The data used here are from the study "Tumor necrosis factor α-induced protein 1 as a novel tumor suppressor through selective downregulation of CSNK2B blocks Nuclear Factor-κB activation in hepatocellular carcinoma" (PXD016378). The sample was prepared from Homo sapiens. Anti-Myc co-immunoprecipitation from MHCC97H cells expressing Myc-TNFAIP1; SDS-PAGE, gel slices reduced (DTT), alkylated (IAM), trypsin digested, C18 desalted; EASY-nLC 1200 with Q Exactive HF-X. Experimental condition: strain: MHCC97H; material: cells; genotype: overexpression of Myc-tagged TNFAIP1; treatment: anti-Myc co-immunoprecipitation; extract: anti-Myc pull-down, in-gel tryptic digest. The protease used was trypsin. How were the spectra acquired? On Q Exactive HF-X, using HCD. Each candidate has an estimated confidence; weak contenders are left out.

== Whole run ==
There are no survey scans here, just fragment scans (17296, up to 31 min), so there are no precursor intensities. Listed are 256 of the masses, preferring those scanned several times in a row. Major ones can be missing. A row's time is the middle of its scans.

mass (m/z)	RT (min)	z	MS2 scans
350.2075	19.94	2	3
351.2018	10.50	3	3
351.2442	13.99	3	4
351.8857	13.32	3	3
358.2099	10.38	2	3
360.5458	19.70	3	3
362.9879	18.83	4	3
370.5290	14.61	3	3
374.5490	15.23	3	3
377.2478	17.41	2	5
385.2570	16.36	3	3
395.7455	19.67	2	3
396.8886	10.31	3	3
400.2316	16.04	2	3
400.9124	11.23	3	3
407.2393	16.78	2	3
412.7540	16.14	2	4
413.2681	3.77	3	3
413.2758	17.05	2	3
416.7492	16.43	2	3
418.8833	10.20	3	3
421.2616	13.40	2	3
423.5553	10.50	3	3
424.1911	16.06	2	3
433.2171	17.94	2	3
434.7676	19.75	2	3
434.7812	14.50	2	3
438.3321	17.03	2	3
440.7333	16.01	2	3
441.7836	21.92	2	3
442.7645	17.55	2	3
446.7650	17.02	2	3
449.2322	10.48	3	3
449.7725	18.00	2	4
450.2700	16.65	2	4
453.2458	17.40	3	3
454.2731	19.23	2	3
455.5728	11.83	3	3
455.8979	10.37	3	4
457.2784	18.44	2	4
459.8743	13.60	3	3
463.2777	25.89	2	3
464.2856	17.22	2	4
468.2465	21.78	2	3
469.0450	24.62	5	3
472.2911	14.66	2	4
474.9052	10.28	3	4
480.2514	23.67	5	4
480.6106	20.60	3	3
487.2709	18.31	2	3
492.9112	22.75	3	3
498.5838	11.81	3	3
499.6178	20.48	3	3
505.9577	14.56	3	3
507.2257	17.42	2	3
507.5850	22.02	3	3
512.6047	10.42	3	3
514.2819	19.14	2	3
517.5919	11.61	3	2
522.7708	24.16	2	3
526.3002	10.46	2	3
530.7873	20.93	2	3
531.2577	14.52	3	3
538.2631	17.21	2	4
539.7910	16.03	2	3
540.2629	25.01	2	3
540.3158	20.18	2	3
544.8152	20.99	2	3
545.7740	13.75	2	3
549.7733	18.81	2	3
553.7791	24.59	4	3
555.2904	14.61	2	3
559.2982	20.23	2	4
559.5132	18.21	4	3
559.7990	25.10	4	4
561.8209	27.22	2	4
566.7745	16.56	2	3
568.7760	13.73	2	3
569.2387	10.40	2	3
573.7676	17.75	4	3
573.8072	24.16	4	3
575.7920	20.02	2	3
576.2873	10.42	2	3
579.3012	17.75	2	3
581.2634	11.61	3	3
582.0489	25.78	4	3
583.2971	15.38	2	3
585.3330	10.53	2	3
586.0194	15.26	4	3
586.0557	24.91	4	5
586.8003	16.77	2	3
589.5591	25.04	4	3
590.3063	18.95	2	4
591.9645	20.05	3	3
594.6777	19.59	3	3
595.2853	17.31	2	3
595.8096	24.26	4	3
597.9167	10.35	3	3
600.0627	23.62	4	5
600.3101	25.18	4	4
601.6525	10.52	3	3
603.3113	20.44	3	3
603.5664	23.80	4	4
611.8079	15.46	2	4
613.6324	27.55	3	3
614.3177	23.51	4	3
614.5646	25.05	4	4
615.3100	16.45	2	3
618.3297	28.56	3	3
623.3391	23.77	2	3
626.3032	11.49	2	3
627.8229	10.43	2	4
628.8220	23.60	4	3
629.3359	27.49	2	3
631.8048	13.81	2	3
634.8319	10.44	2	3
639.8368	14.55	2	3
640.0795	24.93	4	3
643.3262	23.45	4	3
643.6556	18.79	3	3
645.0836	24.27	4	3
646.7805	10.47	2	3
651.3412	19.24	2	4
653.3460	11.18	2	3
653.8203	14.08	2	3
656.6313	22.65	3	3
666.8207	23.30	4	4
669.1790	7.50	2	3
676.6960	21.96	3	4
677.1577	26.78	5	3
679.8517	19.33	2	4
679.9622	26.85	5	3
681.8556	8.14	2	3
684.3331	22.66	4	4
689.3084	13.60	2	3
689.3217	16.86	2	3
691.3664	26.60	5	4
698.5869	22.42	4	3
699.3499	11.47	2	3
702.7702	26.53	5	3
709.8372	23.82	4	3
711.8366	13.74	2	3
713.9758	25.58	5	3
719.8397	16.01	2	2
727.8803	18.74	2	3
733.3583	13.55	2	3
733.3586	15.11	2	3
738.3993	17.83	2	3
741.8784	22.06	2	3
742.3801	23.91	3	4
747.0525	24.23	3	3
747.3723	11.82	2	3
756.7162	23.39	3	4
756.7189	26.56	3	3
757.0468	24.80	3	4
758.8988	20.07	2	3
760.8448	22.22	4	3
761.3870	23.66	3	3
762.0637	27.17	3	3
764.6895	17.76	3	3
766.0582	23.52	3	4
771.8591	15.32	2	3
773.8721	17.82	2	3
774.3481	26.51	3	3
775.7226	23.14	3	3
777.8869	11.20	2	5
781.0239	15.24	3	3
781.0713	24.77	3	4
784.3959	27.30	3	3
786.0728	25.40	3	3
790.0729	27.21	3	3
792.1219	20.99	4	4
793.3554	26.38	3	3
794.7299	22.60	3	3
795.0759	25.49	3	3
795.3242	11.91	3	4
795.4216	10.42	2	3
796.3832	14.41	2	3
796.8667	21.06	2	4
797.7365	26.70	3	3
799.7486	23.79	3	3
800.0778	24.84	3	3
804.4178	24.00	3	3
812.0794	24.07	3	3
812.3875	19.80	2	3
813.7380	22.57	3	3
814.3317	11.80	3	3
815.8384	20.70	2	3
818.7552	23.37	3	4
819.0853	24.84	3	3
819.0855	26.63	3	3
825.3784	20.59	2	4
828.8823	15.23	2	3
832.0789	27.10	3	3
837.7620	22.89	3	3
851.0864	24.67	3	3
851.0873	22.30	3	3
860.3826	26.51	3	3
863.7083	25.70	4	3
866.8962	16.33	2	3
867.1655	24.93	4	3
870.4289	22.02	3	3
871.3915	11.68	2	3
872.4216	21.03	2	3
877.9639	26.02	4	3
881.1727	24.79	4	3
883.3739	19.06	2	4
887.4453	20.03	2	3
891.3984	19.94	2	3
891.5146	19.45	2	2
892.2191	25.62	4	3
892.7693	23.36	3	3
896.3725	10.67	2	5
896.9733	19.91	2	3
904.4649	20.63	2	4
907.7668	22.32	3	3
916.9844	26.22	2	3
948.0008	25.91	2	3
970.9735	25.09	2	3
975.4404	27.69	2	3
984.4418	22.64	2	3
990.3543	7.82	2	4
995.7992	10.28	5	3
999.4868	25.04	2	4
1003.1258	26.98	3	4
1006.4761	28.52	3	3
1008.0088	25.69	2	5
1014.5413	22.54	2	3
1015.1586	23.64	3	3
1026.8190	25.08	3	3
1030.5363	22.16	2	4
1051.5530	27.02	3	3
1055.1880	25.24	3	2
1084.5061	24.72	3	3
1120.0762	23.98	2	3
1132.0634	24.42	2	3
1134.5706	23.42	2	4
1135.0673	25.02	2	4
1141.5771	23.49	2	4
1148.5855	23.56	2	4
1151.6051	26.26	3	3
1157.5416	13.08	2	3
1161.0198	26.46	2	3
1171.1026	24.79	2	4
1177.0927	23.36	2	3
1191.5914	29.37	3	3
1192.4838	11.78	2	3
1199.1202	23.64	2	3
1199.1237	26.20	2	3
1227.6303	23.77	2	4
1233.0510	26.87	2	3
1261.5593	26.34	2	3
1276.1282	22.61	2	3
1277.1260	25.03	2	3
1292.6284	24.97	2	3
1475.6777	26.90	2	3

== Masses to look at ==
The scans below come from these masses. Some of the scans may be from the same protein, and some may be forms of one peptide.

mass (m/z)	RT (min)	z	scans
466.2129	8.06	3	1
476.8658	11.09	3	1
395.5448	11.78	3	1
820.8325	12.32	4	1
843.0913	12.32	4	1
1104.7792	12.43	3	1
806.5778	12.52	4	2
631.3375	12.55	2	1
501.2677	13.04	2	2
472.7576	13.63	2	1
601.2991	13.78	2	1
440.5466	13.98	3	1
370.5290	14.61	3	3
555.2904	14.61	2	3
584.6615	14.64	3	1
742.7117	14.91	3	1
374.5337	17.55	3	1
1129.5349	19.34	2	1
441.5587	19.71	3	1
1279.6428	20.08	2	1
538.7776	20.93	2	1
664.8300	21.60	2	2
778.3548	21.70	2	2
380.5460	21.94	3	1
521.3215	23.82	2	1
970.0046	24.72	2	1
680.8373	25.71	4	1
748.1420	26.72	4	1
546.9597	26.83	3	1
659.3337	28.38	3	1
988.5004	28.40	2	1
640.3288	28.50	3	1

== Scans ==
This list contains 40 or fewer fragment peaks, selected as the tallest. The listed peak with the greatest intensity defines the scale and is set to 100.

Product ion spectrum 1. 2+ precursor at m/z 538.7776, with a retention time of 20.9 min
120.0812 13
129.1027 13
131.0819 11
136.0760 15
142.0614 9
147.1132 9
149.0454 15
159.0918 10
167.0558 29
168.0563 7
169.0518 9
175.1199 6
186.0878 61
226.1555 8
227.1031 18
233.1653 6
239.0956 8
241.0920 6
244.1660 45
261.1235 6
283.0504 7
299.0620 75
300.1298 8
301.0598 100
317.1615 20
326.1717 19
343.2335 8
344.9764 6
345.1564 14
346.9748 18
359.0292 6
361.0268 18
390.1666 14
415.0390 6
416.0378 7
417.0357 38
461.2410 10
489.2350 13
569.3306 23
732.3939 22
Candidates, best first: {"[Carbamidomethyl]-TWYPEVPK": 0.60, "something else": 0.40}
Peaks accounted for: 147.1132 y1 | 244.1660 y2 | 343.2335 y3 | 569.3306 y5 | 732.3939 y6 | 345.1564 b2 | 129.1027 y1-H2O | 226.1555 y2-H2O | 131.0819 a1 | 317.1615 a2 | 326.1717 PEV internal | 390.1666 YPE internal | 489.2350 YPEV internal | 136.0760 immonium Y | 159.0918 immonium W

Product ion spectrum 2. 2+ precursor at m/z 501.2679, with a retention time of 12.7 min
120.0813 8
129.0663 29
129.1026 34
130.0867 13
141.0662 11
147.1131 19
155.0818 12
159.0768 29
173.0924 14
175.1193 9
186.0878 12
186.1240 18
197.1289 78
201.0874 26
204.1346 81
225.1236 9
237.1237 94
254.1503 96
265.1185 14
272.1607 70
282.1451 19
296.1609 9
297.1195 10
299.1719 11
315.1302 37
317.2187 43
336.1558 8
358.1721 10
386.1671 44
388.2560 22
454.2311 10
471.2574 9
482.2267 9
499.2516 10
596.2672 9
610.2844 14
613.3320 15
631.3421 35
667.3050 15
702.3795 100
Candidates, best first: {"[Carbamidomethyl]-EIAENALGK": 0.45, "E[Carbamidomethyl]IAENALGK": 0.25, "something else": 0.30}
Fragments explained for the first candidate: 147.1131 y1 | 204.1346 y2 | 317.2187 y3 | 388.2560 y4 | 631.3421 y6 | 702.3795 y7 | 129.1026 y1-H2O | 130.0867 y1-NH3 | 186.1240 y2-H2O | 613.3320 y6-H2O | 282.1451 b2-H2O | 482.2267 b4-H2O | 596.2672 b5-H2O | 667.3050 b6-H2O | 159.0768 a1 | 272.1607 a2 | 173.0924 AE-CO internal | 186.0878 NA internal | 201.0874 AE internal | 297.1195 AEN-H2O internal | 299.1719 NAL internal | 315.1302 AEN internal | 386.1671 AENA internal

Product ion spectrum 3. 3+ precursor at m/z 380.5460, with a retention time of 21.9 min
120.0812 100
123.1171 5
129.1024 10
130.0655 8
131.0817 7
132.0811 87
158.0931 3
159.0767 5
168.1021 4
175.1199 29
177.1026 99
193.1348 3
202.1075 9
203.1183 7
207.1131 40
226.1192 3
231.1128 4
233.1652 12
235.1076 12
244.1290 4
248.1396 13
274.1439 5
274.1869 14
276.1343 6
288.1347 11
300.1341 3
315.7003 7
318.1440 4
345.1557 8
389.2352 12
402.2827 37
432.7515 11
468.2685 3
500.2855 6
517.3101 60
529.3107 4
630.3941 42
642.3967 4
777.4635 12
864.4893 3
Candidates, best first: {"[Carbamidomethyl]-FASFIDKVR": 0.85, "something else": 0.15}
Peaks accounted for: 175.1199 y1 | 274.1869 y2 | 402.2827 y3 | 517.3101 y4 | 630.3941 y5 | 315.7003 y5(2+) | 777.4635 y6 | 389.2352 y6(2+) | 864.4893 y7 | 432.7515 y7(2+) | 468.2685 y8(2+) | 276.1343 b2 | 158.0931 y1-NH3 | 500.2855 y4-NH3 | 345.1557 b3-H2O | 177.1026 a1 | 248.1396 a2 | 131.0817 AS-CO internal | 159.0767 AS internal | 207.1131 SF-CO internal | 235.1076 SF internal | 244.1290 DK internal | 120.0812 immonium F

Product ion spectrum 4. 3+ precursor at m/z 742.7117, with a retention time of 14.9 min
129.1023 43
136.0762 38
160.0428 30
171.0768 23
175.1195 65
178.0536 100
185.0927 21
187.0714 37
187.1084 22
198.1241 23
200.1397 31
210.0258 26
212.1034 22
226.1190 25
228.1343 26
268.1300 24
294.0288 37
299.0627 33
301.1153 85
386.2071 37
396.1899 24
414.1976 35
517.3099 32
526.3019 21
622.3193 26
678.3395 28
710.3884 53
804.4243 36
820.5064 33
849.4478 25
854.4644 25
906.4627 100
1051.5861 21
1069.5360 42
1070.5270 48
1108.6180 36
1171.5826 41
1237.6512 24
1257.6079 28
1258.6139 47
Candidates, best first: {"VLAGGSC[Carbamidomethyl]RAPSTYGGGLSVSSSR": 0.85, "something else": 0.15}
Peaks accounted for: 175.1195 y1 | 622.3193 y6 | 849.4478 y9 | 906.4627 y10 | 1069.5360 y11 | 1257.6079 y13 | 228.1343 GGL internal | 136.0762 immonium Y

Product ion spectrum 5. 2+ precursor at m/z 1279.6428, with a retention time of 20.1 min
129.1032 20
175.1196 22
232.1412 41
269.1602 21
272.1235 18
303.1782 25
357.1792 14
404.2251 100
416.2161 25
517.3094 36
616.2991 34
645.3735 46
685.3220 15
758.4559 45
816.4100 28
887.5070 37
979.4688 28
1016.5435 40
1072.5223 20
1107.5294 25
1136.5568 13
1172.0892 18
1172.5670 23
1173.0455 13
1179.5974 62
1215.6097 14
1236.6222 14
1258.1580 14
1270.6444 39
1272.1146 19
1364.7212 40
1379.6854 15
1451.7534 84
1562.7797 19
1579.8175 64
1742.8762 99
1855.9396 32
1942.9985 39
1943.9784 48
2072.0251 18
Candidates, best first: {"SKAEAESLYQSK[Carbamidomethyl]YEELQITAGR": 0.90}
Peaks accounted for: 175.1196 y1 | 232.1412 y2 | 303.1782 y3 | 404.2251 y4 | 517.3094 y5 | 645.3735 y6 | 758.4559 y7 | 887.5070 y8 | 1016.5435 y9 | 1179.5974 y10 | 1364.7212 y11 | 1451.7534 y12 | 1579.8175 y13 | 1742.8762 y14 | 1855.9396 y15 | 1942.9985 y16 | 2072.0251 y17 | 1136.5568 y19(2+) | 1172.0892 y20(2+) | 416.2161 b4 | 616.2991 b6 | 816.4100 b8 | 979.4688 b9 | 1107.5294 b10 | 1379.6854 b12 | 1562.7797 y13-NH3 | 269.1602 b3-H2O | 685.3220 b7-H2O | 1270.6444 precursor-H2O(2+) | 272.1235 AEA internal

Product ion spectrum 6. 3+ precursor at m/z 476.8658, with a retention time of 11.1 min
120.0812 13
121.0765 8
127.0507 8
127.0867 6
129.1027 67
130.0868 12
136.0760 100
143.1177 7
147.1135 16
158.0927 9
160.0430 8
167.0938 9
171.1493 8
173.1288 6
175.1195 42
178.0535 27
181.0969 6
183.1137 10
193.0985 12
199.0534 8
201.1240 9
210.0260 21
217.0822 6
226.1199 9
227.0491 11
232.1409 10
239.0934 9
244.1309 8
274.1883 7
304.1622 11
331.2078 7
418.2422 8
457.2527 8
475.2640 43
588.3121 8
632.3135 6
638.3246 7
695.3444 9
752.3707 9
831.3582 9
Candidates, best first: {"DGM[Oxidation]DNQGGYGSVGR": 0.99}
Peaks accounted for: 175.1195 y1 | 232.1409 y2 | 331.2078 y3 | 418.2422 y4 | 475.2640 y5 | 638.3246 y6 | 695.3444 y7 | 752.3707 y8 | 158.0927 y1-NH3 | 457.2527 y5-H2O | 226.1199 GSV-H2O internal | 244.1309 GSV internal | 136.0760 immonium Y

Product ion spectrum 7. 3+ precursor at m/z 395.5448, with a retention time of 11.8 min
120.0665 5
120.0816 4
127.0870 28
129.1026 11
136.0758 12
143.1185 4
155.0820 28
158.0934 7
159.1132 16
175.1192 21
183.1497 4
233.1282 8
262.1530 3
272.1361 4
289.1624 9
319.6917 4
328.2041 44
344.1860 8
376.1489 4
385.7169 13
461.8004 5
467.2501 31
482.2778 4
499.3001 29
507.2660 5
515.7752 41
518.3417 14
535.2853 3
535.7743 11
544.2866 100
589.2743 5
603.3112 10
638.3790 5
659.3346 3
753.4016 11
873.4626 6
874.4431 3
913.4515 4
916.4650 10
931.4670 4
Candidates, best first: {"PGPYDRPIGGR": 0.99}
Peaks accounted for: 175.1192 y1 | 289.1624 y3 | 499.3001 y5 | 328.2041 y6(2+) | 385.7169 y7(2+) | 467.2501 y8(2+) | 515.7752 y9(2+) | 344.1860 y9(3+) | 544.2866 y10(2+) | 155.0820 b2 | 158.0934 y1-NH3 | 272.1361 y3-NH3 | 482.2778 y5-NH3 | 638.3790 y6-NH3 | 319.6917 y6-NH3(2+) | 753.4016 y7-NH3 | 916.4650 y8-NH3 | 507.2660 y9-NH3(2+) | 535.2853 y10-H2O(2+) | 535.7743 y10-NH3(2+) | 127.0870 a2 | 376.1489 PYD internal | 136.0758 immonium Y

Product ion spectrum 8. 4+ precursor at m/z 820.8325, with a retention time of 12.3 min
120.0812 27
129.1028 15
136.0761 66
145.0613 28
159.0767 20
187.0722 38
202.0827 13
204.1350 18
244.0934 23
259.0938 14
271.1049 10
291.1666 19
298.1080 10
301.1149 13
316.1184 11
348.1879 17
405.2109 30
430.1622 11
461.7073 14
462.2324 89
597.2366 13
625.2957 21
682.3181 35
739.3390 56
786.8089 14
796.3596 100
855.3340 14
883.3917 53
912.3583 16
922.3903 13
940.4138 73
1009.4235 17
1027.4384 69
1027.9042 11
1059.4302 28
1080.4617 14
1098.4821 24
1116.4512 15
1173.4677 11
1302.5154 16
Candidates, best first: {"GGSGGSH[Carbamidomethyl]GGGSGFGGESGGSYGGGEEASGSGGGYGGGSGK": 0.60, "something else": 0.40}
Peaks accounted for: 204.1350 y2 | 291.1666 y3 | 348.1879 y4 | 405.2109 y5 | 462.2324 y6 | 625.2957 y7 | 682.3181 y8 | 739.3390 y9 | 796.3596 y10 | 883.3917 y11 | 940.4138 y12 | 1027.4384 y13 | 1098.4821 y14 | 202.0827 b3 | 597.2366 b7 | 855.3340 b11 | 912.3583 b12 | 1059.4302 b13 | 1116.4512 b14 | 1173.4677 b15 | 1302.5154 b16 | 129.1028 y1-H2O | 461.7073 y12-H2O(2+) | 1080.4617 y14-H2O | 786.8089 b20-H2O(2+) | 145.0613 GS internal | 159.0767 AS internal | 187.0722 GE internal | 244.0934 GGE internal | 259.0938 EE internal | 301.1149 GGGE internal | 120.0812 immonium F | 136.0761 immonium Y

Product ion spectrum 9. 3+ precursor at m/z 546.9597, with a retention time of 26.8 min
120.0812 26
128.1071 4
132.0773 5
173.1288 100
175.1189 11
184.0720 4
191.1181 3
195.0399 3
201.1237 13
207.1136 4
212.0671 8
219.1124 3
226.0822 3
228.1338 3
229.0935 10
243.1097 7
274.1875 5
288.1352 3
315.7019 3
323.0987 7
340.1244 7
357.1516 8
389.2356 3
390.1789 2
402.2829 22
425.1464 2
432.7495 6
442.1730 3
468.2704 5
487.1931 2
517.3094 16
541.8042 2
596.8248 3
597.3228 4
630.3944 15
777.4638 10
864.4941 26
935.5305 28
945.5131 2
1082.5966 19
Compared with scan 3, the neutral mass is about 499.24 Da heavier. Recurring here: scan 3's y4, y5, y5(2+), y6, y6(2+), y7, y7(2+) and y8(2+).
Candidates, best first: {"SLNNQFASFIDKVR": 0.99}
Peaks accounted for: 175.1189 y1 | 274.1875 y2 | 402.2829 y3 | 517.3094 y4 | 630.3944 y5 | 315.7019 y5(2+) | 777.4638 y6 | 389.2356 y6(2+) | 864.4941 y7 | 432.7495 y7(2+) | 935.5305 y8 | 468.2704 y8(2+) | 1082.5966 y9 | 541.8042 y9(2+) | 201.1237 b2 | 596.8248 y10-H2O(2+) | 597.3228 y10-NH3(2+) | 173.1288 a2 | 191.1181 FA-CO internal | 219.1124 FA internal | 228.1338 LN internal | 229.0935 NN internal | 243.1097 NQ internal | 357.1516 NNQ internal | 390.1789 NQF internal | 120.0812 immonium F

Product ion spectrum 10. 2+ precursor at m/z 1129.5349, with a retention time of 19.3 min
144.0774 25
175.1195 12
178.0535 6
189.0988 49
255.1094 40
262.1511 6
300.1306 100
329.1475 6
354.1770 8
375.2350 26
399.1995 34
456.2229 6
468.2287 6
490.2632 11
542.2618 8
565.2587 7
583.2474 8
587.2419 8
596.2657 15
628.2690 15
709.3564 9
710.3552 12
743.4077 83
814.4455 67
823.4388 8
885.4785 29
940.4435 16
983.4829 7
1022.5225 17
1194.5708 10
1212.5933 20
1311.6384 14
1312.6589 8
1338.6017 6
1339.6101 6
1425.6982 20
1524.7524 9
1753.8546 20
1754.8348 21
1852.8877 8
Candidates, best first: {"RGQVGGDVNVEM[Oxidation]DAAPGVDLSR": 0.85, "something else": 0.15}
Peaks accounted for: 175.1195 y1 | 262.1511 y2 | 375.2350 y3 | 490.2632 y4 | 743.4077 y7 | 814.4455 y8 | 885.4785 y9 | 983.4829 y10-NH3 | 1212.5933 y12-CH4SO | 1425.6982 y14-CH4SO | 329.1475 DVN internal

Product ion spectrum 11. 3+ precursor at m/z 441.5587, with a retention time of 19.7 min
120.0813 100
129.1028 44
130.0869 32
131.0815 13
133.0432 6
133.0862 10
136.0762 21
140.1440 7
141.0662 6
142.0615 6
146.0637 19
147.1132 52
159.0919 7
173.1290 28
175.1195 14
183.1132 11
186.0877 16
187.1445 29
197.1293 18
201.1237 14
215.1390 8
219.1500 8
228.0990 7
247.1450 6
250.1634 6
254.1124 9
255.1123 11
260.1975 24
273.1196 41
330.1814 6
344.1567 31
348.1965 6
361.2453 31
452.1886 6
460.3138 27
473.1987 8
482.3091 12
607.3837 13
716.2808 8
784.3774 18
Candidates, best first: {"[Carbamidomethyl]-TNAENEFVTIK": 0.75, "something else": 0.25}
Peaks accounted for: 147.1132 y1 | 260.1975 y2 | 361.2453 y3 | 460.3138 y4 | 607.3837 y5 | 273.1196 b2 | 344.1567 b3 | 473.1987 b4 | 716.2808 b6 | 129.1028 y1-H2O | 130.0869 y1-NH3 | 255.1123 b2-H2O | 131.0815 a1 | 173.1290 VT-CO internal | 183.1132 VT-H2O internal | 186.0877 NA internal | 187.1445 TI-CO internal | 197.1293 TI-H2O internal | 201.1237 VT internal | 215.1390 TI internal | 219.1500 FV-CO internal | 247.1450 FV internal | 120.0813 immonium F

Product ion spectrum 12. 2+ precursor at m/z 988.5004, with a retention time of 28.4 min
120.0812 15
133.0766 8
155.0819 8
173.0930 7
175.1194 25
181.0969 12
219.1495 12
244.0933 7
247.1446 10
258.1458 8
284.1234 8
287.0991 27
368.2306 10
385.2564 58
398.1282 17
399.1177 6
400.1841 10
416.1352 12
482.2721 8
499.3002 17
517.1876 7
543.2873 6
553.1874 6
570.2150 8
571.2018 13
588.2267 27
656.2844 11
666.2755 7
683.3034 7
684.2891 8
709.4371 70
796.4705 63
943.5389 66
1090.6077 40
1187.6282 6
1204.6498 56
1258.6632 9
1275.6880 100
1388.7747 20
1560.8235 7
Candidates, best first: {"ATEND[Carbamidomethyl]IANFFSPLNPIR": 0.90}
Peaks accounted for: 175.1194 y1 | 385.2564 y3 | 499.3002 y4 | 709.4371 y6 | 796.4705 y7 | 943.5389 y8 | 1090.6077 y9 | 1204.6498 y10 | 1275.6880 y11 | 1388.7747 y12 | 1560.8235 y13 | 173.0930 b2 | 588.2267 b5 | 368.2306 y3-NH3 | 482.2721 y4-NH3 | 1187.6282 y10-NH3 | 1258.6632 y11-NH3 | 155.0819 b2-H2O | 284.1234 b3-H2O | 570.2150 b5-H2O | 571.2018 b5-NH3 | 683.3034 b6-H2O | 684.2891 b6-NH3 | 244.0933 EN internal | 287.0991 ND[Carbamidomethyl] internal | 400.1841 ND[Carbamidomethyl]I internal | 517.1876 TEND[Carbamidomethyl] internal | 120.0812 immonium F

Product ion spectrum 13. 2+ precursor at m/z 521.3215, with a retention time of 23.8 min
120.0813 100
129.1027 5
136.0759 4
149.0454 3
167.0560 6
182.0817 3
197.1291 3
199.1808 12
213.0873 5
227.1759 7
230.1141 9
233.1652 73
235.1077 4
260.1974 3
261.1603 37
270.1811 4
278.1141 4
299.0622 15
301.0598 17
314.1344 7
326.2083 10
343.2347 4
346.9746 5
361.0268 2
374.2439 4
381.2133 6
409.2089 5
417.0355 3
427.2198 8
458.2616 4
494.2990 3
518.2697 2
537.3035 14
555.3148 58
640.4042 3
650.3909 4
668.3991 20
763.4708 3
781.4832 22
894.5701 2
Candidates, best first: {"KTVELPLNK": 0.85, "something else": 0.15}
Peaks accounted for: 374.2439 y3 | 458.2616 b4 | 668.3991 b6 | 781.4832 b7 | 129.1027 y1-H2O | 650.3909 b6-H2O | 763.4708 b7-H2O | 640.4042 a6

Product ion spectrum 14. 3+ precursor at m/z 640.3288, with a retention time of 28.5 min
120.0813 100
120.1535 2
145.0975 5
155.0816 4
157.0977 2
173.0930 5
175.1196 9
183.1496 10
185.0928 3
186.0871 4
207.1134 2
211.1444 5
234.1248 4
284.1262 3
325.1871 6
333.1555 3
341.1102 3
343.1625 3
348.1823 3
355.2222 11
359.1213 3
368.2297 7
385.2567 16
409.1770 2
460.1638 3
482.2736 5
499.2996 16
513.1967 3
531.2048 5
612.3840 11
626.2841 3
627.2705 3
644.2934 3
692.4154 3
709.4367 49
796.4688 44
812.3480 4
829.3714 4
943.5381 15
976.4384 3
Against scan 12, the neutral mass is about 57.02 Da lighter. The peaks in common include scan 12's b2, y1, y3, y4, y6, y7 and y8. Shifted by that mass: that scan's b5 to 531.2048.
Candidates, best first: {"ATENDIANFFSPLNPIR": 0.99}
Peaks accounted for: 175.1196 y1 | 385.2567 y3 | 499.2996 y4 | 612.3840 y5 | 709.4367 y6 | 355.2222 y6(2+) | 796.4688 y7 | 943.5381 y8 | 173.0930 b2 | 531.2048 b5 | 644.2934 b6 | 829.3714 b8 | 976.4384 b9 | 368.2297 y3-NH3 | 482.2736 y4-NH3 | 692.4154 y6-NH3 | 155.0816 b2-H2O | 284.1262 b3-H2O | 513.1967 b5-H2O | 626.2841 b6-H2O | 812.3480 b8-NH3 | 145.0975 a2 | 157.0977 SP-CO internal | 183.1496 PL-CO internal | 185.0928 SP internal | 186.0871 AN internal | 211.1444 PL internal | 325.1871 PLN internal | 333.1555 ANF internal | 341.1102 END-H2O internal | 343.1625 NDI internal | 359.1213 END internal | 120.0813 immonium F

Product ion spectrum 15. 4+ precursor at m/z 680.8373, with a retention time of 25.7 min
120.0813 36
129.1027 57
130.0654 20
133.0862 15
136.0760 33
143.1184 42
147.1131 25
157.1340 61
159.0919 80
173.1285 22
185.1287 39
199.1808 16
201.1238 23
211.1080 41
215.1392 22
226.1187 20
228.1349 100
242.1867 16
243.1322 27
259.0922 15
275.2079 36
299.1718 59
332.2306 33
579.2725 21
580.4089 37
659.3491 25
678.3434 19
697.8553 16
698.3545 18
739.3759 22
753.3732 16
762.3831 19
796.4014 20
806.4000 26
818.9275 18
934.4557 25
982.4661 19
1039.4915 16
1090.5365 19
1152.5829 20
Candidates, best first: {"VQALEEANNDLENKIQDWYD[Carbamidomethyl]KK": 0.30, "VQALEEANNDLENKIQD[Carbamidomethyl]WYDKK": 0.20, "VQALEEANNDLENKIQDWYDK[Carbamidomethyl]K": 0.20, "something else": 0.30}
Fragments explained for the first candidate: 147.1131 y1 | 275.2079 y2 | 796.4014 y5 | 1039.4915 y7 | 1152.5829 y8 | 697.8553 y10(2+) | 762.3831 y11(2+) | 818.9275 y12(2+) | 1090.5365 y17(2+) | 228.1349 b2 | 299.1718 b3 | 129.1027 y1-H2O | 753.3732 y11-H2O(2+) | 211.1080 b2-NH3 | 157.1340 AL-CO internal | 185.1287 AL internal | 242.1867 KI internal | 259.0922 EE internal | 136.0760 immonium Y | 159.0919 immonium W | 698.3545 y10(2+) 13C

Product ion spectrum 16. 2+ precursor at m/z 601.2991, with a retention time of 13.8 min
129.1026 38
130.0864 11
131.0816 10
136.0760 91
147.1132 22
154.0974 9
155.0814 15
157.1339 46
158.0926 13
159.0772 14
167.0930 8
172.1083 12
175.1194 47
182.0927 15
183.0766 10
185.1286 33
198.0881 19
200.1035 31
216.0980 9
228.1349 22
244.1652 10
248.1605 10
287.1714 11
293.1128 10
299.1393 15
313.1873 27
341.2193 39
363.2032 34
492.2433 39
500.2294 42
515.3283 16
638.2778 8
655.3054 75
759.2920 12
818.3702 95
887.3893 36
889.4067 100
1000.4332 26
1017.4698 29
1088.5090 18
Candidates, best first: {"LAQAYYESTR": 0.99}
Peaks accounted for: 175.1194 y1 | 363.2032 y3 | 492.2433 y4 | 655.3054 y5 | 818.3702 y6 | 889.4067 y7 | 1017.4698 y8 | 1088.5090 y9 | 185.1286 b2 | 313.1873 b3 | 158.0926 y1-NH3 | 638.2778 y5-NH3 | 1000.4332 y8-NH3 | 500.2294 y8-H2O(2+) | 157.1339 a2 | 172.1083 AQ-CO internal | 200.1035 AQ internal | 293.1128 YE internal | 136.0760 immonium Y

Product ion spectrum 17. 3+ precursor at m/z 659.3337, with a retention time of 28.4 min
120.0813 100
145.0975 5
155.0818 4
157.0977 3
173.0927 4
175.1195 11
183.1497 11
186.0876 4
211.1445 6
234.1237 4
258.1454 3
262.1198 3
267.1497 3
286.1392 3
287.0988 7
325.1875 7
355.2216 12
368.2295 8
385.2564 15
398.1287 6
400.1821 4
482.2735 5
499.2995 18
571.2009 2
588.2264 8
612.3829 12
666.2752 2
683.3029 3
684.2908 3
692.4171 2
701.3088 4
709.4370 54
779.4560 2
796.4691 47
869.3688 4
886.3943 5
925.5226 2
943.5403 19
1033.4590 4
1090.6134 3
Candidates, best first: {"ATEND[Carbamidomethyl]IANFFSPLNPIR": 0.45, "ATE[Carbamidomethyl]NDIANFFSPLNPIR": 0.30, "something else": 0.25}
Fragments explained for the first candidate: 175.1195 y1 | 385.2564 y3 | 499.2995 y4 | 612.3829 y5 | 709.4370 y6 | 355.2216 y6(2+) | 796.4691 y7 | 943.5403 y8 | 1090.6134 y9 | 173.0927 b2 | 588.2264 b5 | 701.3088 b6 | 886.3943 b8 | 1033.4590 b9 | 368.2295 y3-NH3 | 482.2735 y4-NH3 | 692.4171 y6-NH3 | 925.5226 y8-H2O | 155.0818 b2-H2O | 571.2009 b5-NH3 | 683.3029 b6-H2O | 684.2908 b6-NH3 | 869.3688 b8-NH3 | 145.0975 a2 | 183.1497 PL-CO internal | 186.0876 AN internal | 211.1445 PL internal | 234.1237 NF-CO internal | 258.1454 D[Carbamidomethyl]I-CO internal | 262.1198 NF internal | 286.1392 D[Carbamidomethyl]I internal | 287.0988 ND[Carbamidomethyl] internal | 325.1875 PLN internal | 400.1821 ND[Carbamidomethyl]I internal | 120.0813 immonium F

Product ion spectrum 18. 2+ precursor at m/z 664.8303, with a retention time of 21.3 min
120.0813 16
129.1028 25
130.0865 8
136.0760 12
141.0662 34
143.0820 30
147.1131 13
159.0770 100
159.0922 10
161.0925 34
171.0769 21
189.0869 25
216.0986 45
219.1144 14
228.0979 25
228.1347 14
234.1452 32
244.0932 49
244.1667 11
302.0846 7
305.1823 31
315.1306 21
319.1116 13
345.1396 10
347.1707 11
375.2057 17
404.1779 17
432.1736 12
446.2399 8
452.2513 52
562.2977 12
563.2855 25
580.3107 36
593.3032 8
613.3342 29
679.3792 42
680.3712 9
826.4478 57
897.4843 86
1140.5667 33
Candidates, best first: {"STGE[Carbamidomethyl]AFVQFASK": 0.75, "something else": 0.25}
Peaks accounted for: 147.1131 y1 | 234.1452 y2 | 305.1823 y3 | 452.2513 y4 | 580.3107 y5 | 679.3792 y6 | 826.4478 y7 | 897.4843 y8 | 1140.5667 y10 | 189.0869 b2 | 432.1736 b4 | 129.1028 y1-H2O | 130.0865 y1-NH3 | 562.2977 y5-H2O | 563.2855 y5-NH3 | 171.0769 b2-H2O | 228.0979 b3-H2O | 161.0925 a2 | 404.1779 a4 | 141.0662 TG-H2O internal | 159.0770 TG internal | 216.0986 GE[Carbamidomethyl]-CO internal | 219.1144 AF internal | 228.1347 VQ internal | 244.0932 GE[Carbamidomethyl] internal | 315.1306 GE[Carbamidomethyl]A internal | 345.1396 TGE[Carbamidomethyl] internal | 347.1707 QFA internal | 375.2057 FVQ internal | 446.2399 AFVQ internal | 120.0813 immonium F

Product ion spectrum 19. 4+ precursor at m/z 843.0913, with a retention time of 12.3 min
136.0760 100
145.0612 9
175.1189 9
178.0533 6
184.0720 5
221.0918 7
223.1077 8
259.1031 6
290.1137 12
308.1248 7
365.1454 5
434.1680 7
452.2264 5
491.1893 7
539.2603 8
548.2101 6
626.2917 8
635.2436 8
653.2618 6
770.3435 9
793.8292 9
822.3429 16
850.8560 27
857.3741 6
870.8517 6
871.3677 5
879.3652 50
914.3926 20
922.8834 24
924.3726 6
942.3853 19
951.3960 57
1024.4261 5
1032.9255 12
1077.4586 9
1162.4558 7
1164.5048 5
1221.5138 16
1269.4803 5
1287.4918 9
Candidates, best first: {"GSYGSGGSSYGSGGGSYGSGGGGGGH[Carbamidomethyl]GSYGSGSSSGGYR": 0.70, "something else": 0.30}
Peaks accounted for: 175.1189 y1 | 452.2264 y4 | 539.2603 y5 | 626.2917 y6 | 770.3435 y8 | 857.3741 y9 | 914.3926 y10 | 1077.4586 y11 | 1164.5048 y12 | 1221.5138 y13 | 793.8292 y17(2+) | 822.3429 y18(2+) | 850.8560 y19(2+) | 879.3652 y20(2+) | 922.8834 y21(2+) | 951.3960 y22(2+) | 1032.9255 y23(2+) | 145.0612 b2 | 308.1248 b3 | 365.1454 b4 | 653.2618 b8 | 870.8517 y20-NH3(2+) | 942.3853 y22-H2O(2+) | 1024.4261 y23-NH3(2+) | 290.1137 b3-H2O | 434.1680 b5-H2O | 491.1893 b6-H2O | 548.2101 b7-H2O | 635.2436 b8-H2O | 1287.4918 b16-H2O | 221.0918 YG internal | 259.1031 GSGG internal | 136.0760 immonium Y

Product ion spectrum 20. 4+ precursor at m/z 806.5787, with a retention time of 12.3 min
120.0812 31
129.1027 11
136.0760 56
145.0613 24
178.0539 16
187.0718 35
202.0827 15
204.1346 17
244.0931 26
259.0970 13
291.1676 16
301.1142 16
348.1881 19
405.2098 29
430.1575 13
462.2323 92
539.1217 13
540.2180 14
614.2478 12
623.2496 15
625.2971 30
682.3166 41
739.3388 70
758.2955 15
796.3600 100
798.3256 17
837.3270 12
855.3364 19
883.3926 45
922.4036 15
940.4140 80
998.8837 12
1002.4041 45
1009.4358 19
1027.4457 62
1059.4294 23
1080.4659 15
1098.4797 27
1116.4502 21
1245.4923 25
Candidates, best first: {"GGSGGSHGGGSGFGGESGGSYGGGEEASGSGGGYGGGSGK": 0.99}
Peaks accounted for: 204.1346 y2 | 291.1676 y3 | 348.1881 y4 | 405.2098 y5 | 462.2323 y6 | 625.2971 y7 | 682.3166 y8 | 739.3388 y9 | 796.3600 y10 | 883.3926 y11 | 940.4140 y12 | 1027.4457 y13 | 1098.4797 y14 | 202.0827 b3 | 540.2180 b7 | 855.3364 b12 | 1002.4041 b13 | 1059.4294 b14 | 1116.4502 b15 | 1245.4923 b16 | 623.2496 b16(2+) | 998.8837 b25(2+) | 129.1027 y1-H2O | 922.4036 y12-H2O | 1009.4358 y13-H2O | 1080.4659 y14-H2O | 837.3270 b12-H2O | 614.2478 b16-H2O(2+) | 758.2955 b20-H2O(2+) | 145.0613 GS internal | 187.0718 GE internal | 244.0931 GGE internal | 301.1142 GGGE internal | 120.0812 immonium F | 136.0760 immonium Y

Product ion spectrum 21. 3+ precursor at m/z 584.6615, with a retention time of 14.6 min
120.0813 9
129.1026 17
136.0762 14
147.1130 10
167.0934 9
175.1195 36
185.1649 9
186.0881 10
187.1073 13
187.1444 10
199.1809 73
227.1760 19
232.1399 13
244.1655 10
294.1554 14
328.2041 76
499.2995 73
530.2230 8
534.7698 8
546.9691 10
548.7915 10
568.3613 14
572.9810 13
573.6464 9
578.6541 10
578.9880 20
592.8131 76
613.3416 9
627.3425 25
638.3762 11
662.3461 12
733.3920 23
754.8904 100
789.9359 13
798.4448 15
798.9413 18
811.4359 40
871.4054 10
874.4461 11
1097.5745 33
Compared with scan 7, the neutral mass is about 567.35 Da heavier. Recurring here: scan 7's y1, y5 and y6(2+).
Candidates, best first: {"LLGQRPGPYDRPIGGR": 0.90}
Peaks accounted for: 175.1195 y1 | 232.1399 y2 | 499.2995 y5 | 328.2041 y6(2+) | 592.8131 y11(2+) | 546.9691 y15(3+) | 227.1760 b2 | 568.3613 b5 | 1097.5745 b10 | 627.3425 b11(2+) | 638.3762 y6-NH3 | 662.3461 y12-NH3(2+) | 754.8904 y14-NH3(2+) | 811.4359 y15-NH3(2+) | 199.1809 a2 | 578.6541 precursor-H2O(3+) | 578.9880 precursor-NH3(3+) | 186.0881 GQ internal | 530.2230 PGPYD internal | 136.0762 immonium Y

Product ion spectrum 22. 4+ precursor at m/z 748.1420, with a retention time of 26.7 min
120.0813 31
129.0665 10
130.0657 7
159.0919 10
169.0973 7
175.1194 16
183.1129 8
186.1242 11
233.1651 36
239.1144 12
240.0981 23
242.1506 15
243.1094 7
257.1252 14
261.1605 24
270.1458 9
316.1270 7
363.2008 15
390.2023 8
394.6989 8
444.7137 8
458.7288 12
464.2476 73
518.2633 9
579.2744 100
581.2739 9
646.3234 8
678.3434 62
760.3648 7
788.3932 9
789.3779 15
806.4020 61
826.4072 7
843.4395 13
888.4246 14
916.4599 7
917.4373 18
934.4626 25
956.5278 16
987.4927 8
Candidates, best first: no confident match

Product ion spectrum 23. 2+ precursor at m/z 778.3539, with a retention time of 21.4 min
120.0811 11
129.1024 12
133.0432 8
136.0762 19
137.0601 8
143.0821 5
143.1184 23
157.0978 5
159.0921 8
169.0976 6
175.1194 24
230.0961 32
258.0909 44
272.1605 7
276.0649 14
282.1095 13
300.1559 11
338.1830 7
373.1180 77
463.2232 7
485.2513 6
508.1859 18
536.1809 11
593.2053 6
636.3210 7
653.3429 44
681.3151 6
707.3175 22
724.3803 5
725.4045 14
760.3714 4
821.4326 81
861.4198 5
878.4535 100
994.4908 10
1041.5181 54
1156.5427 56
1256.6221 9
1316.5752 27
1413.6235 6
Candidates, best first: {"AAPC[Carbamidomethyl]DYGPAPAFYR": 0.99}
Peaks accounted for: 175.1194 y1 | 338.1830 y2 | 485.2513 y3 | 653.3429 y5 | 724.3803 y6 | 821.4326 y7 | 878.4535 y8 | 1041.5181 y9 | 1156.5427 y10 | 1316.5752 y11 | 1413.6235 y12 | 707.3175 y12(2+) | 143.0821 b2 | 636.3210 y5-NH3 | 861.4198 y8-NH3 | 169.0976 AP internal | 230.0961 PC[Carbamidomethyl]-CO internal | 258.0909 PC[Carbamidomethyl] internal | 276.0649 C[Carbamidomethyl]D internal | 373.1180 PC[Carbamidomethyl]D internal | 536.1809 PC[Carbamidomethyl]DY internal | 593.2053 PC[Carbamidomethyl]DYG internal | 120.0811 immonium F | 133.0432 immonium C(cam) | 136.0762 immonium Y

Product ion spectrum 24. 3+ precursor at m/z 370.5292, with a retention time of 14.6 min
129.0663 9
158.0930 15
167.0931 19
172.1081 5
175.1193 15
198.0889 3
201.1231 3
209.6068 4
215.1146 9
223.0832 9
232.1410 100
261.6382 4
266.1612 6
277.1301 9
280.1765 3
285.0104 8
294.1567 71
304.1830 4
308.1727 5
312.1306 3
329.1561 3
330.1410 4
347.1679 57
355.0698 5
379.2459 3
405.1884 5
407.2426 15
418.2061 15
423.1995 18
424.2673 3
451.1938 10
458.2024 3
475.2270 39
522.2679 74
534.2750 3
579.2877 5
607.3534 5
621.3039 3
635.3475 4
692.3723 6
Candidates, best first: {"VH[Carbamidomethyl]IDIGADGR": 0.45, "[Carbamidomethyl]-VHIDIGADGR": 0.25, "something else": 0.30}
Fragments explained for the first candidate: 175.1193 y1 | 232.1410 y2 | 347.1679 y3 | 418.2061 y4 | 209.6068 y4(2+) | 475.2270 y5 | 294.1567 b2 | 407.2426 b3 | 522.2679 b4 | 261.6382 b4(2+) | 635.3475 b5 | 692.3723 b6 | 158.0930 y1-NH3 | 215.1146 y2-NH3 | 329.1561 y3-H2O | 330.1410 y3-NH3 | 458.2024 y5-NH3 | 266.1612 a2 | 379.2459 a3 | 607.3534 a5 | 129.0663 GA internal | 280.1765 H[Carbamidomethyl]I-CO internal | 308.1727 H[Carbamidomethyl]I internal | 423.1995 H[Carbamidomethyl]ID internal

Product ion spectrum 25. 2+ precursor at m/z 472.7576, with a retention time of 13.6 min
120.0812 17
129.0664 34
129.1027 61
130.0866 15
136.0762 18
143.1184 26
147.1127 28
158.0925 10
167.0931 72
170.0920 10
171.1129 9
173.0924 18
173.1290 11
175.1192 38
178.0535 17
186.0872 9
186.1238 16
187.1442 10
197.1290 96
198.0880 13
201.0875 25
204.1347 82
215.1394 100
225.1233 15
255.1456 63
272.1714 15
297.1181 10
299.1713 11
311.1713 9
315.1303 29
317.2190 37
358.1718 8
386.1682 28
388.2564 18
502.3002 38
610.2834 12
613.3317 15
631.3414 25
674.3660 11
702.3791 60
Candidates, best first: {"EIAENALGK": 0.99}
Peaks accounted for: 147.1127 y1 | 204.1347 y2 | 317.2190 y3 | 388.2564 y4 | 502.3002 y5 | 631.3414 y6 | 702.3791 y7 | 129.1027 y1-H2O | 130.0866 y1-NH3 | 186.1238 y2-H2O | 613.3317 y6-H2O | 225.1233 b2-H2O | 610.2834 b6-H2O | 215.1394 a2 | 297.1181 AEN-H2O internal | 299.1713 NAL internal | 315.1303 AEN internal | 386.1682 AENA internal

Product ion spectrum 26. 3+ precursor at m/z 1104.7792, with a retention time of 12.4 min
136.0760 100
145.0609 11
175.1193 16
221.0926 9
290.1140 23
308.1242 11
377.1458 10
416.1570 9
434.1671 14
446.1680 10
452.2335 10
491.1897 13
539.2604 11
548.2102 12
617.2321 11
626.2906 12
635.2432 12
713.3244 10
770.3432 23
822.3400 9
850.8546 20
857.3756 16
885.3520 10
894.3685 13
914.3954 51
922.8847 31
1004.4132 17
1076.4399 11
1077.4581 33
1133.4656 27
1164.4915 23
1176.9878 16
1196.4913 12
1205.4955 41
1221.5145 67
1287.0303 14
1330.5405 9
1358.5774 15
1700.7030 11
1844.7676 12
Candidates, best first: {"GSYGSGGSSYGSGGGSYGSGGGGGGHGSYGSGSSSGGYR": 0.99}
Peaks accounted for: 175.1193 y1 | 452.2335 y4 | 539.2604 y5 | 626.2906 y6 | 713.3244 y7 | 770.3432 y8 | 857.3756 y9 | 914.3954 y10 | 1077.4581 y11 | 1164.4915 y12 | 1221.5145 y13 | 1358.5774 y14 | 822.3400 y19(2+) | 1700.7030 y20 | 850.8546 y20(2+) | 894.3685 y21(2+) | 1844.7676 y22 | 922.8847 y22(2+) | 1004.4132 y23(2+) | 1076.4399 y25(2+) | 1133.4656 y27(2+) | 1176.9878 y28(2+) | 1205.4955 y29(2+) | 1287.0303 y30(2+) | 1330.5405 y31(2+) | 145.0609 b2 | 308.1242 b3 | 1196.4913 y29-H2O(2+) | 290.1140 b3-H2O | 434.1671 b5-H2O | 491.1897 b6-H2O | 548.2102 b7-H2O | 635.2432 b8-H2O | 885.3520 b10-H2O | 221.0926 YG internal | 136.0760 immonium Y

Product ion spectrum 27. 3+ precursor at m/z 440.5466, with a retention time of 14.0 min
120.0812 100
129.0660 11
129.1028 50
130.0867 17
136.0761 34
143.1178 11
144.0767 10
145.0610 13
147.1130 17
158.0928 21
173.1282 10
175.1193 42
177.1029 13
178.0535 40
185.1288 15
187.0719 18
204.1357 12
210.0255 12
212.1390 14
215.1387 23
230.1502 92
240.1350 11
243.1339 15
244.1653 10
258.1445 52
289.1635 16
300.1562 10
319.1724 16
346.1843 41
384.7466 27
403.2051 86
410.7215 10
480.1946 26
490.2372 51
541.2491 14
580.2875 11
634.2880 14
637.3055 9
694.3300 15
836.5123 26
Candidates, best first: {"[Carbamidomethyl]-SLLEGEGSSGGGGR": 0.85, "something else": 0.15}
Peaks accounted for: 175.1193 y1 | 289.1635 y3 | 346.1843 y4 | 403.2051 y5 | 490.2372 y6 | 634.2880 y8 | 145.0610 b1 | 258.1445 b2 | 158.0928 y1-NH3 | 240.1350 b2-H2O | 230.1502 a2 | 187.0719 EG internal | 215.1387 LE-CO internal | 243.1339 LE internal | 300.1562 LEG internal

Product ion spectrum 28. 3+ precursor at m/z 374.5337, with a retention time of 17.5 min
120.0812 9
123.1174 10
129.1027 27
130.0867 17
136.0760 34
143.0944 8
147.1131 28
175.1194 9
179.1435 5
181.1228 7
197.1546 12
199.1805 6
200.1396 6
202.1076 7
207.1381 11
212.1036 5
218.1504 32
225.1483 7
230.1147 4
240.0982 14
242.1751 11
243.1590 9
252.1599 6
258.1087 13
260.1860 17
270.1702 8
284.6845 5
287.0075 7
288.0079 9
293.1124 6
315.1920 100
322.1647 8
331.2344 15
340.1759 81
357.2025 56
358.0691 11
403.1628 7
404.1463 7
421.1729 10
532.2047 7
Candidates, best first: {"QEYEQLIAK": 0.99}
Peaks accounted for: 147.1131 y1 | 218.1504 y2 | 331.2344 y3 | 258.1087 b2 | 421.1729 b3 | 129.1027 y1-H2O | 130.0867 y1-NH3 | 200.1396 y2-H2O | 240.0982 b2-H2O | 403.1628 b3-H2O | 404.1463 b3-NH3 | 532.2047 b4-H2O | 230.1147 a2 | 136.0760 immonium Y

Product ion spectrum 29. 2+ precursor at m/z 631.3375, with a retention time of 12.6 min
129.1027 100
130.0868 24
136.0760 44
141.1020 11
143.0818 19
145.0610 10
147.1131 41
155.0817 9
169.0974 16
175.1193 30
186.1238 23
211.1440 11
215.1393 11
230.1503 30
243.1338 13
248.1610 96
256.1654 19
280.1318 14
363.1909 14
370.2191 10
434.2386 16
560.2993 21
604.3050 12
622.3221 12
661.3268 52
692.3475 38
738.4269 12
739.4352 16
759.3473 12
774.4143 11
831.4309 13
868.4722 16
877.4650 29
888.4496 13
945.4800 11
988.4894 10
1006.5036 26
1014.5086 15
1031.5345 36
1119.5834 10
Candidates, best first: {"AALEK[Carbamidomethyl]SLEDTK": 0.85, "something else": 0.15}
Peaks accounted for: 147.1131 y1 | 248.1610 y2 | 363.1909 y3 | 692.3475 y6 | 877.4650 y7 | 1006.5036 y8 | 1119.5834 y9 | 560.2993 y9(2+) | 143.0818 b2 | 256.1654 b3 | 1014.5086 b9 | 129.1027 y1-H2O | 130.0868 y1-NH3 | 230.1503 y2-H2O | 988.4894 y8-H2O | 215.1393 LE-CO internal | 243.1338 LE internal

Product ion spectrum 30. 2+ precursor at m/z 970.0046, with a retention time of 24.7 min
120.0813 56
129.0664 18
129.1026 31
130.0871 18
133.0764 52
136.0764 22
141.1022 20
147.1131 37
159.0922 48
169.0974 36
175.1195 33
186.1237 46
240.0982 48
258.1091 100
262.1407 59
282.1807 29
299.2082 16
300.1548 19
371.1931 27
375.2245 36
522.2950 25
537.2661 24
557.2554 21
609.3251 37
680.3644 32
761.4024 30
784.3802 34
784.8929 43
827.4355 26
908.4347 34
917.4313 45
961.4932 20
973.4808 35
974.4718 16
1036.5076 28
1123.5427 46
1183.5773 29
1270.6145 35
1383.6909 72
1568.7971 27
Candidates, best first: {"EQIK[Carbamidomethyl]SLNNQFASFIDK": 0.90}
Peaks accounted for: 147.1131 y1 | 262.1407 y2 | 375.2245 y3 | 522.2950 y4 | 609.3251 y5 | 680.3644 y6 | 827.4355 y7 | 1183.5773 y10 | 1383.6909 y12 | 1568.7971 y13 | 258.1091 b2 | 371.1931 b3 | 129.1026 y1-H2O | 130.0871 y1-NH3 | 240.0982 b2-H2O | 961.4932 precursor-NH3(2+) | 299.2082 IK[Carbamidomethyl] internal | 120.0813 immonium F

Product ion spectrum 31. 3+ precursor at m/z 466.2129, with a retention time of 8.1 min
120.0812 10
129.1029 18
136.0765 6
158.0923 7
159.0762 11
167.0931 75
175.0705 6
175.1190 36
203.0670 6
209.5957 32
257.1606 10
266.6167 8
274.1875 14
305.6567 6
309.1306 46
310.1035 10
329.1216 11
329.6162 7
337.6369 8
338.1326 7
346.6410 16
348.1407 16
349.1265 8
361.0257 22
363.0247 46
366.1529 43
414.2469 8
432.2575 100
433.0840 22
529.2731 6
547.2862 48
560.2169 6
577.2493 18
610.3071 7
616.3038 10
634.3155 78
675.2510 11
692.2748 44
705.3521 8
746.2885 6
Candidates, best first: {"[Carbamidomethyl]-HNGPNDASDGTVR": 0.45, "H[Carbamidomethyl]NGPNDASDGTVR": 0.30, "something else": 0.25}
Fragments explained for the first candidate: 175.1190 y1 | 274.1875 y2 | 432.2575 y4 | 547.2862 y5 | 634.3155 y6 | 705.3521 y7 | 309.1306 b2 | 366.1529 b3 | 577.2493 b5 | 692.2748 b6 | 346.6410 b6(2+) | 158.0923 y1-NH3 | 257.1606 y2-NH3 | 414.2469 y4-H2O | 529.2731 y5-H2O | 616.3038 y6-H2O | 348.1407 b3-H2O | 349.1265 b3-NH3 | 560.2169 b5-NH3 | 675.2510 b6-NH3 | 337.6369 b6-H2O(2+) | 746.2885 b7-NH3 | 167.0931 a1 | 159.0762 AS internal | 175.0705 SD-CO internal | 203.0670 SD internal

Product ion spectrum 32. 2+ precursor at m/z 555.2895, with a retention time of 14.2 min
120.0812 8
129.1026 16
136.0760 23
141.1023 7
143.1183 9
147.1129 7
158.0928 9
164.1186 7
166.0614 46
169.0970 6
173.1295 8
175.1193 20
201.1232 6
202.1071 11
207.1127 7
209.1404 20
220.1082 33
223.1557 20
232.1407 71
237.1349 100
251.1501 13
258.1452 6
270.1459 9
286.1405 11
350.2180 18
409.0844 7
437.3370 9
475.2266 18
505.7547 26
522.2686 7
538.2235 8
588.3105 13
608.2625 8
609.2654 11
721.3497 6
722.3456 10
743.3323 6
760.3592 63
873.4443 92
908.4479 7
Candidates, best first: {"VHID[Carbamidomethyl]IGADGR": 0.90}
Peaks accounted for: 175.1193 y1 | 232.1407 y2 | 475.2266 y5 | 588.3105 y6 | 760.3592 y7 | 873.4443 y8 | 505.7547 y9(2+) | 237.1349 b2 | 350.2180 b3 | 522.2686 b4 | 158.0928 y1-NH3 | 743.3323 y7-NH3 | 209.1404 a2 | 223.1557 HI-CO internal | 251.1501 HI internal | 258.1452 ID[Carbamidomethyl]-CO internal | 286.1405 ID[Carbamidomethyl] internal

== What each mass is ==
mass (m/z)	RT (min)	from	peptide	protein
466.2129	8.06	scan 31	[Carbamidomethyl]-HNGPNDASDGTVR (only a guess)	HNRNPH3, if the peptide is right
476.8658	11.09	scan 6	DGM[Oxidation]DNQGGYGSVGR	HNRNPH3
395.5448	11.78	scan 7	PGPYDRPIGGR	HNRNPH3
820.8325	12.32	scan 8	GGSGGSH[Carbamidomethyl]GGGSGFGGESGGSYGGGEEASGSGGGYGGGSGK (uncertain)	KRT9 (or a close relative), a contaminant, if the peptide is right
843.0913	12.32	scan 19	GSYGSGGSSYGSGGGSYGSGGGGGGH[Carbamidomethyl]GSYGSGSSSGGYR (uncertain)	KRT1 (or a close relative), a contaminant, if the peptide is right
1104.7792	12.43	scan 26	GSYGSGGSSYGSGGGSYGSGGGGGGHGSYGSGSSSGGYR	KRT1 (or a close relative), a contaminant
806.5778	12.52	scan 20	GGSGGSHGGGSGFGGESGGSYGGGEEASGSGGGYGGGSGK	KRT9 (or a close relative), a contaminant
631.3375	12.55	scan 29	AALEK[Carbamidomethyl]SLEDTK	KRT9 (or a close relative), a contaminant
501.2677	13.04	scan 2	[Carbamidomethyl]-EIAENALGK (only a guess)	HNRNPH3, if the peptide is right
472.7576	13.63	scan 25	EIAENALGK	HNRNPH3
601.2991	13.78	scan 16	LAQAYYESTR	FLG, a contaminant
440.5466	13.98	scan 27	[Carbamidomethyl]-SLLEGEGSSGGGGR	KRT10 (or a close relative), a contaminant
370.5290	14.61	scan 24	VH[Carbamidomethyl]IDIGADGR (only a guess)	HNRNPH3, if the peptide is right
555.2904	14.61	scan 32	VHID[Carbamidomethyl]IGADGR	HNRNPH3
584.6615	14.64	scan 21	LLGQRPGPYDRPIGGR	HNRNPH3
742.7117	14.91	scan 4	VLAGGSC[Carbamidomethyl]RAPSTYGGGLSVSSSR	KRT14 (or a close relative), a contaminant
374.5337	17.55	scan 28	QEYEQLIAK	KRT9 (or a close relative), a contaminant
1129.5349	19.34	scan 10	RGQVGGDVNVEM[Oxidation]DAAPGVDLSR	KRT14 (or a close relative), a contaminant
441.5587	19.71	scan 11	[Carbamidomethyl]-TNAENEFVTIK (uncertain)	KRT1 (or a close relative), a contaminant, if the peptide is right
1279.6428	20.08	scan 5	SKAEAESLYQSK[Carbamidomethyl]YEELQITAGR	KRT1 (or a close relative), a contaminant
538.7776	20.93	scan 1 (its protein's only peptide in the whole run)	[Carbamidomethyl]-TWYPEVPK (uncertain)	C4BPA, if the peptide is right (rests on one peptide)
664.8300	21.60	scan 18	STGE[Carbamidomethyl]AFVQFASK (uncertain)	HNRNPH3, if the peptide is right
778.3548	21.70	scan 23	AAPC[Carbamidomethyl]DYGPAPAFYR	HOXB6
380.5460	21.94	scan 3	[Carbamidomethyl]-FASFIDKVR	KRT1 (or a close relative), a contaminant
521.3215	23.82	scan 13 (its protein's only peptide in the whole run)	KTVELPLNK	UTP14A (rests on one peptide)
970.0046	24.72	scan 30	EQIK[Carbamidomethyl]SLNNQFASFIDK	KRT1 (or a close relative), a contaminant
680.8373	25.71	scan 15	VQALEEANNDLENKIQDWYD[Carbamidomethyl]KK (only a guess)	KRT9 (or a close relative), a contaminant, if the peptide is right
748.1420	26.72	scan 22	unknown	-
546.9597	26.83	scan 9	SLNNQFASFIDKVR	KRT1 (or a close relative), a contaminant
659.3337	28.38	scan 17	ATEND[Carbamidomethyl]IANFFSPLNPIR (only a guess)	HNRNPH3, if the peptide is right
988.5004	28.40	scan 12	ATEND[Carbamidomethyl]IANFFSPLNPIR	HNRNPH3
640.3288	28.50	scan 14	ATENDIANFFSPLNPIR	HNRNPH3

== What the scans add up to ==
- Scans 3, 5, 9, 26 and 30: 5 peptides of Keratin, type II cytoskeletal 1 (KRT1, P04264), a common contaminant. These scans cover residues 182-199, 365-386 and 550-588 of its 644 residues. 1 of the peptides could also come from a close relative. Scans 11 and 19 may belong here too.
- Scans 4 and 10: 2 peptides of Keratin, type I cytoskeletal 14 (KRT14, P02533), a common contaminant. These scans cover residues 34-56 and 261-282 of its 472 residues.
- Scans 6, 7, 12, 14, 21, 25 and 32: 6 peptides of Heterogeneous nuclear ribonucleoprotein H3 (HNRNPH3, P31942). These scans cover residues 68-76, 106-121, 206-232 and 288-301 of its 346 residues. Scans 2, 17, 18, 24 and 31 may belong here too.
- Scans 20, 28 and 29: 3 peptides of Keratin, type I cytoskeletal 9 (KRT9, P35527), a common contaminant. These scans cover residues 328-336, 392-402 and 580-619 of its 623 residues. Scans 8 and 15 may belong here too.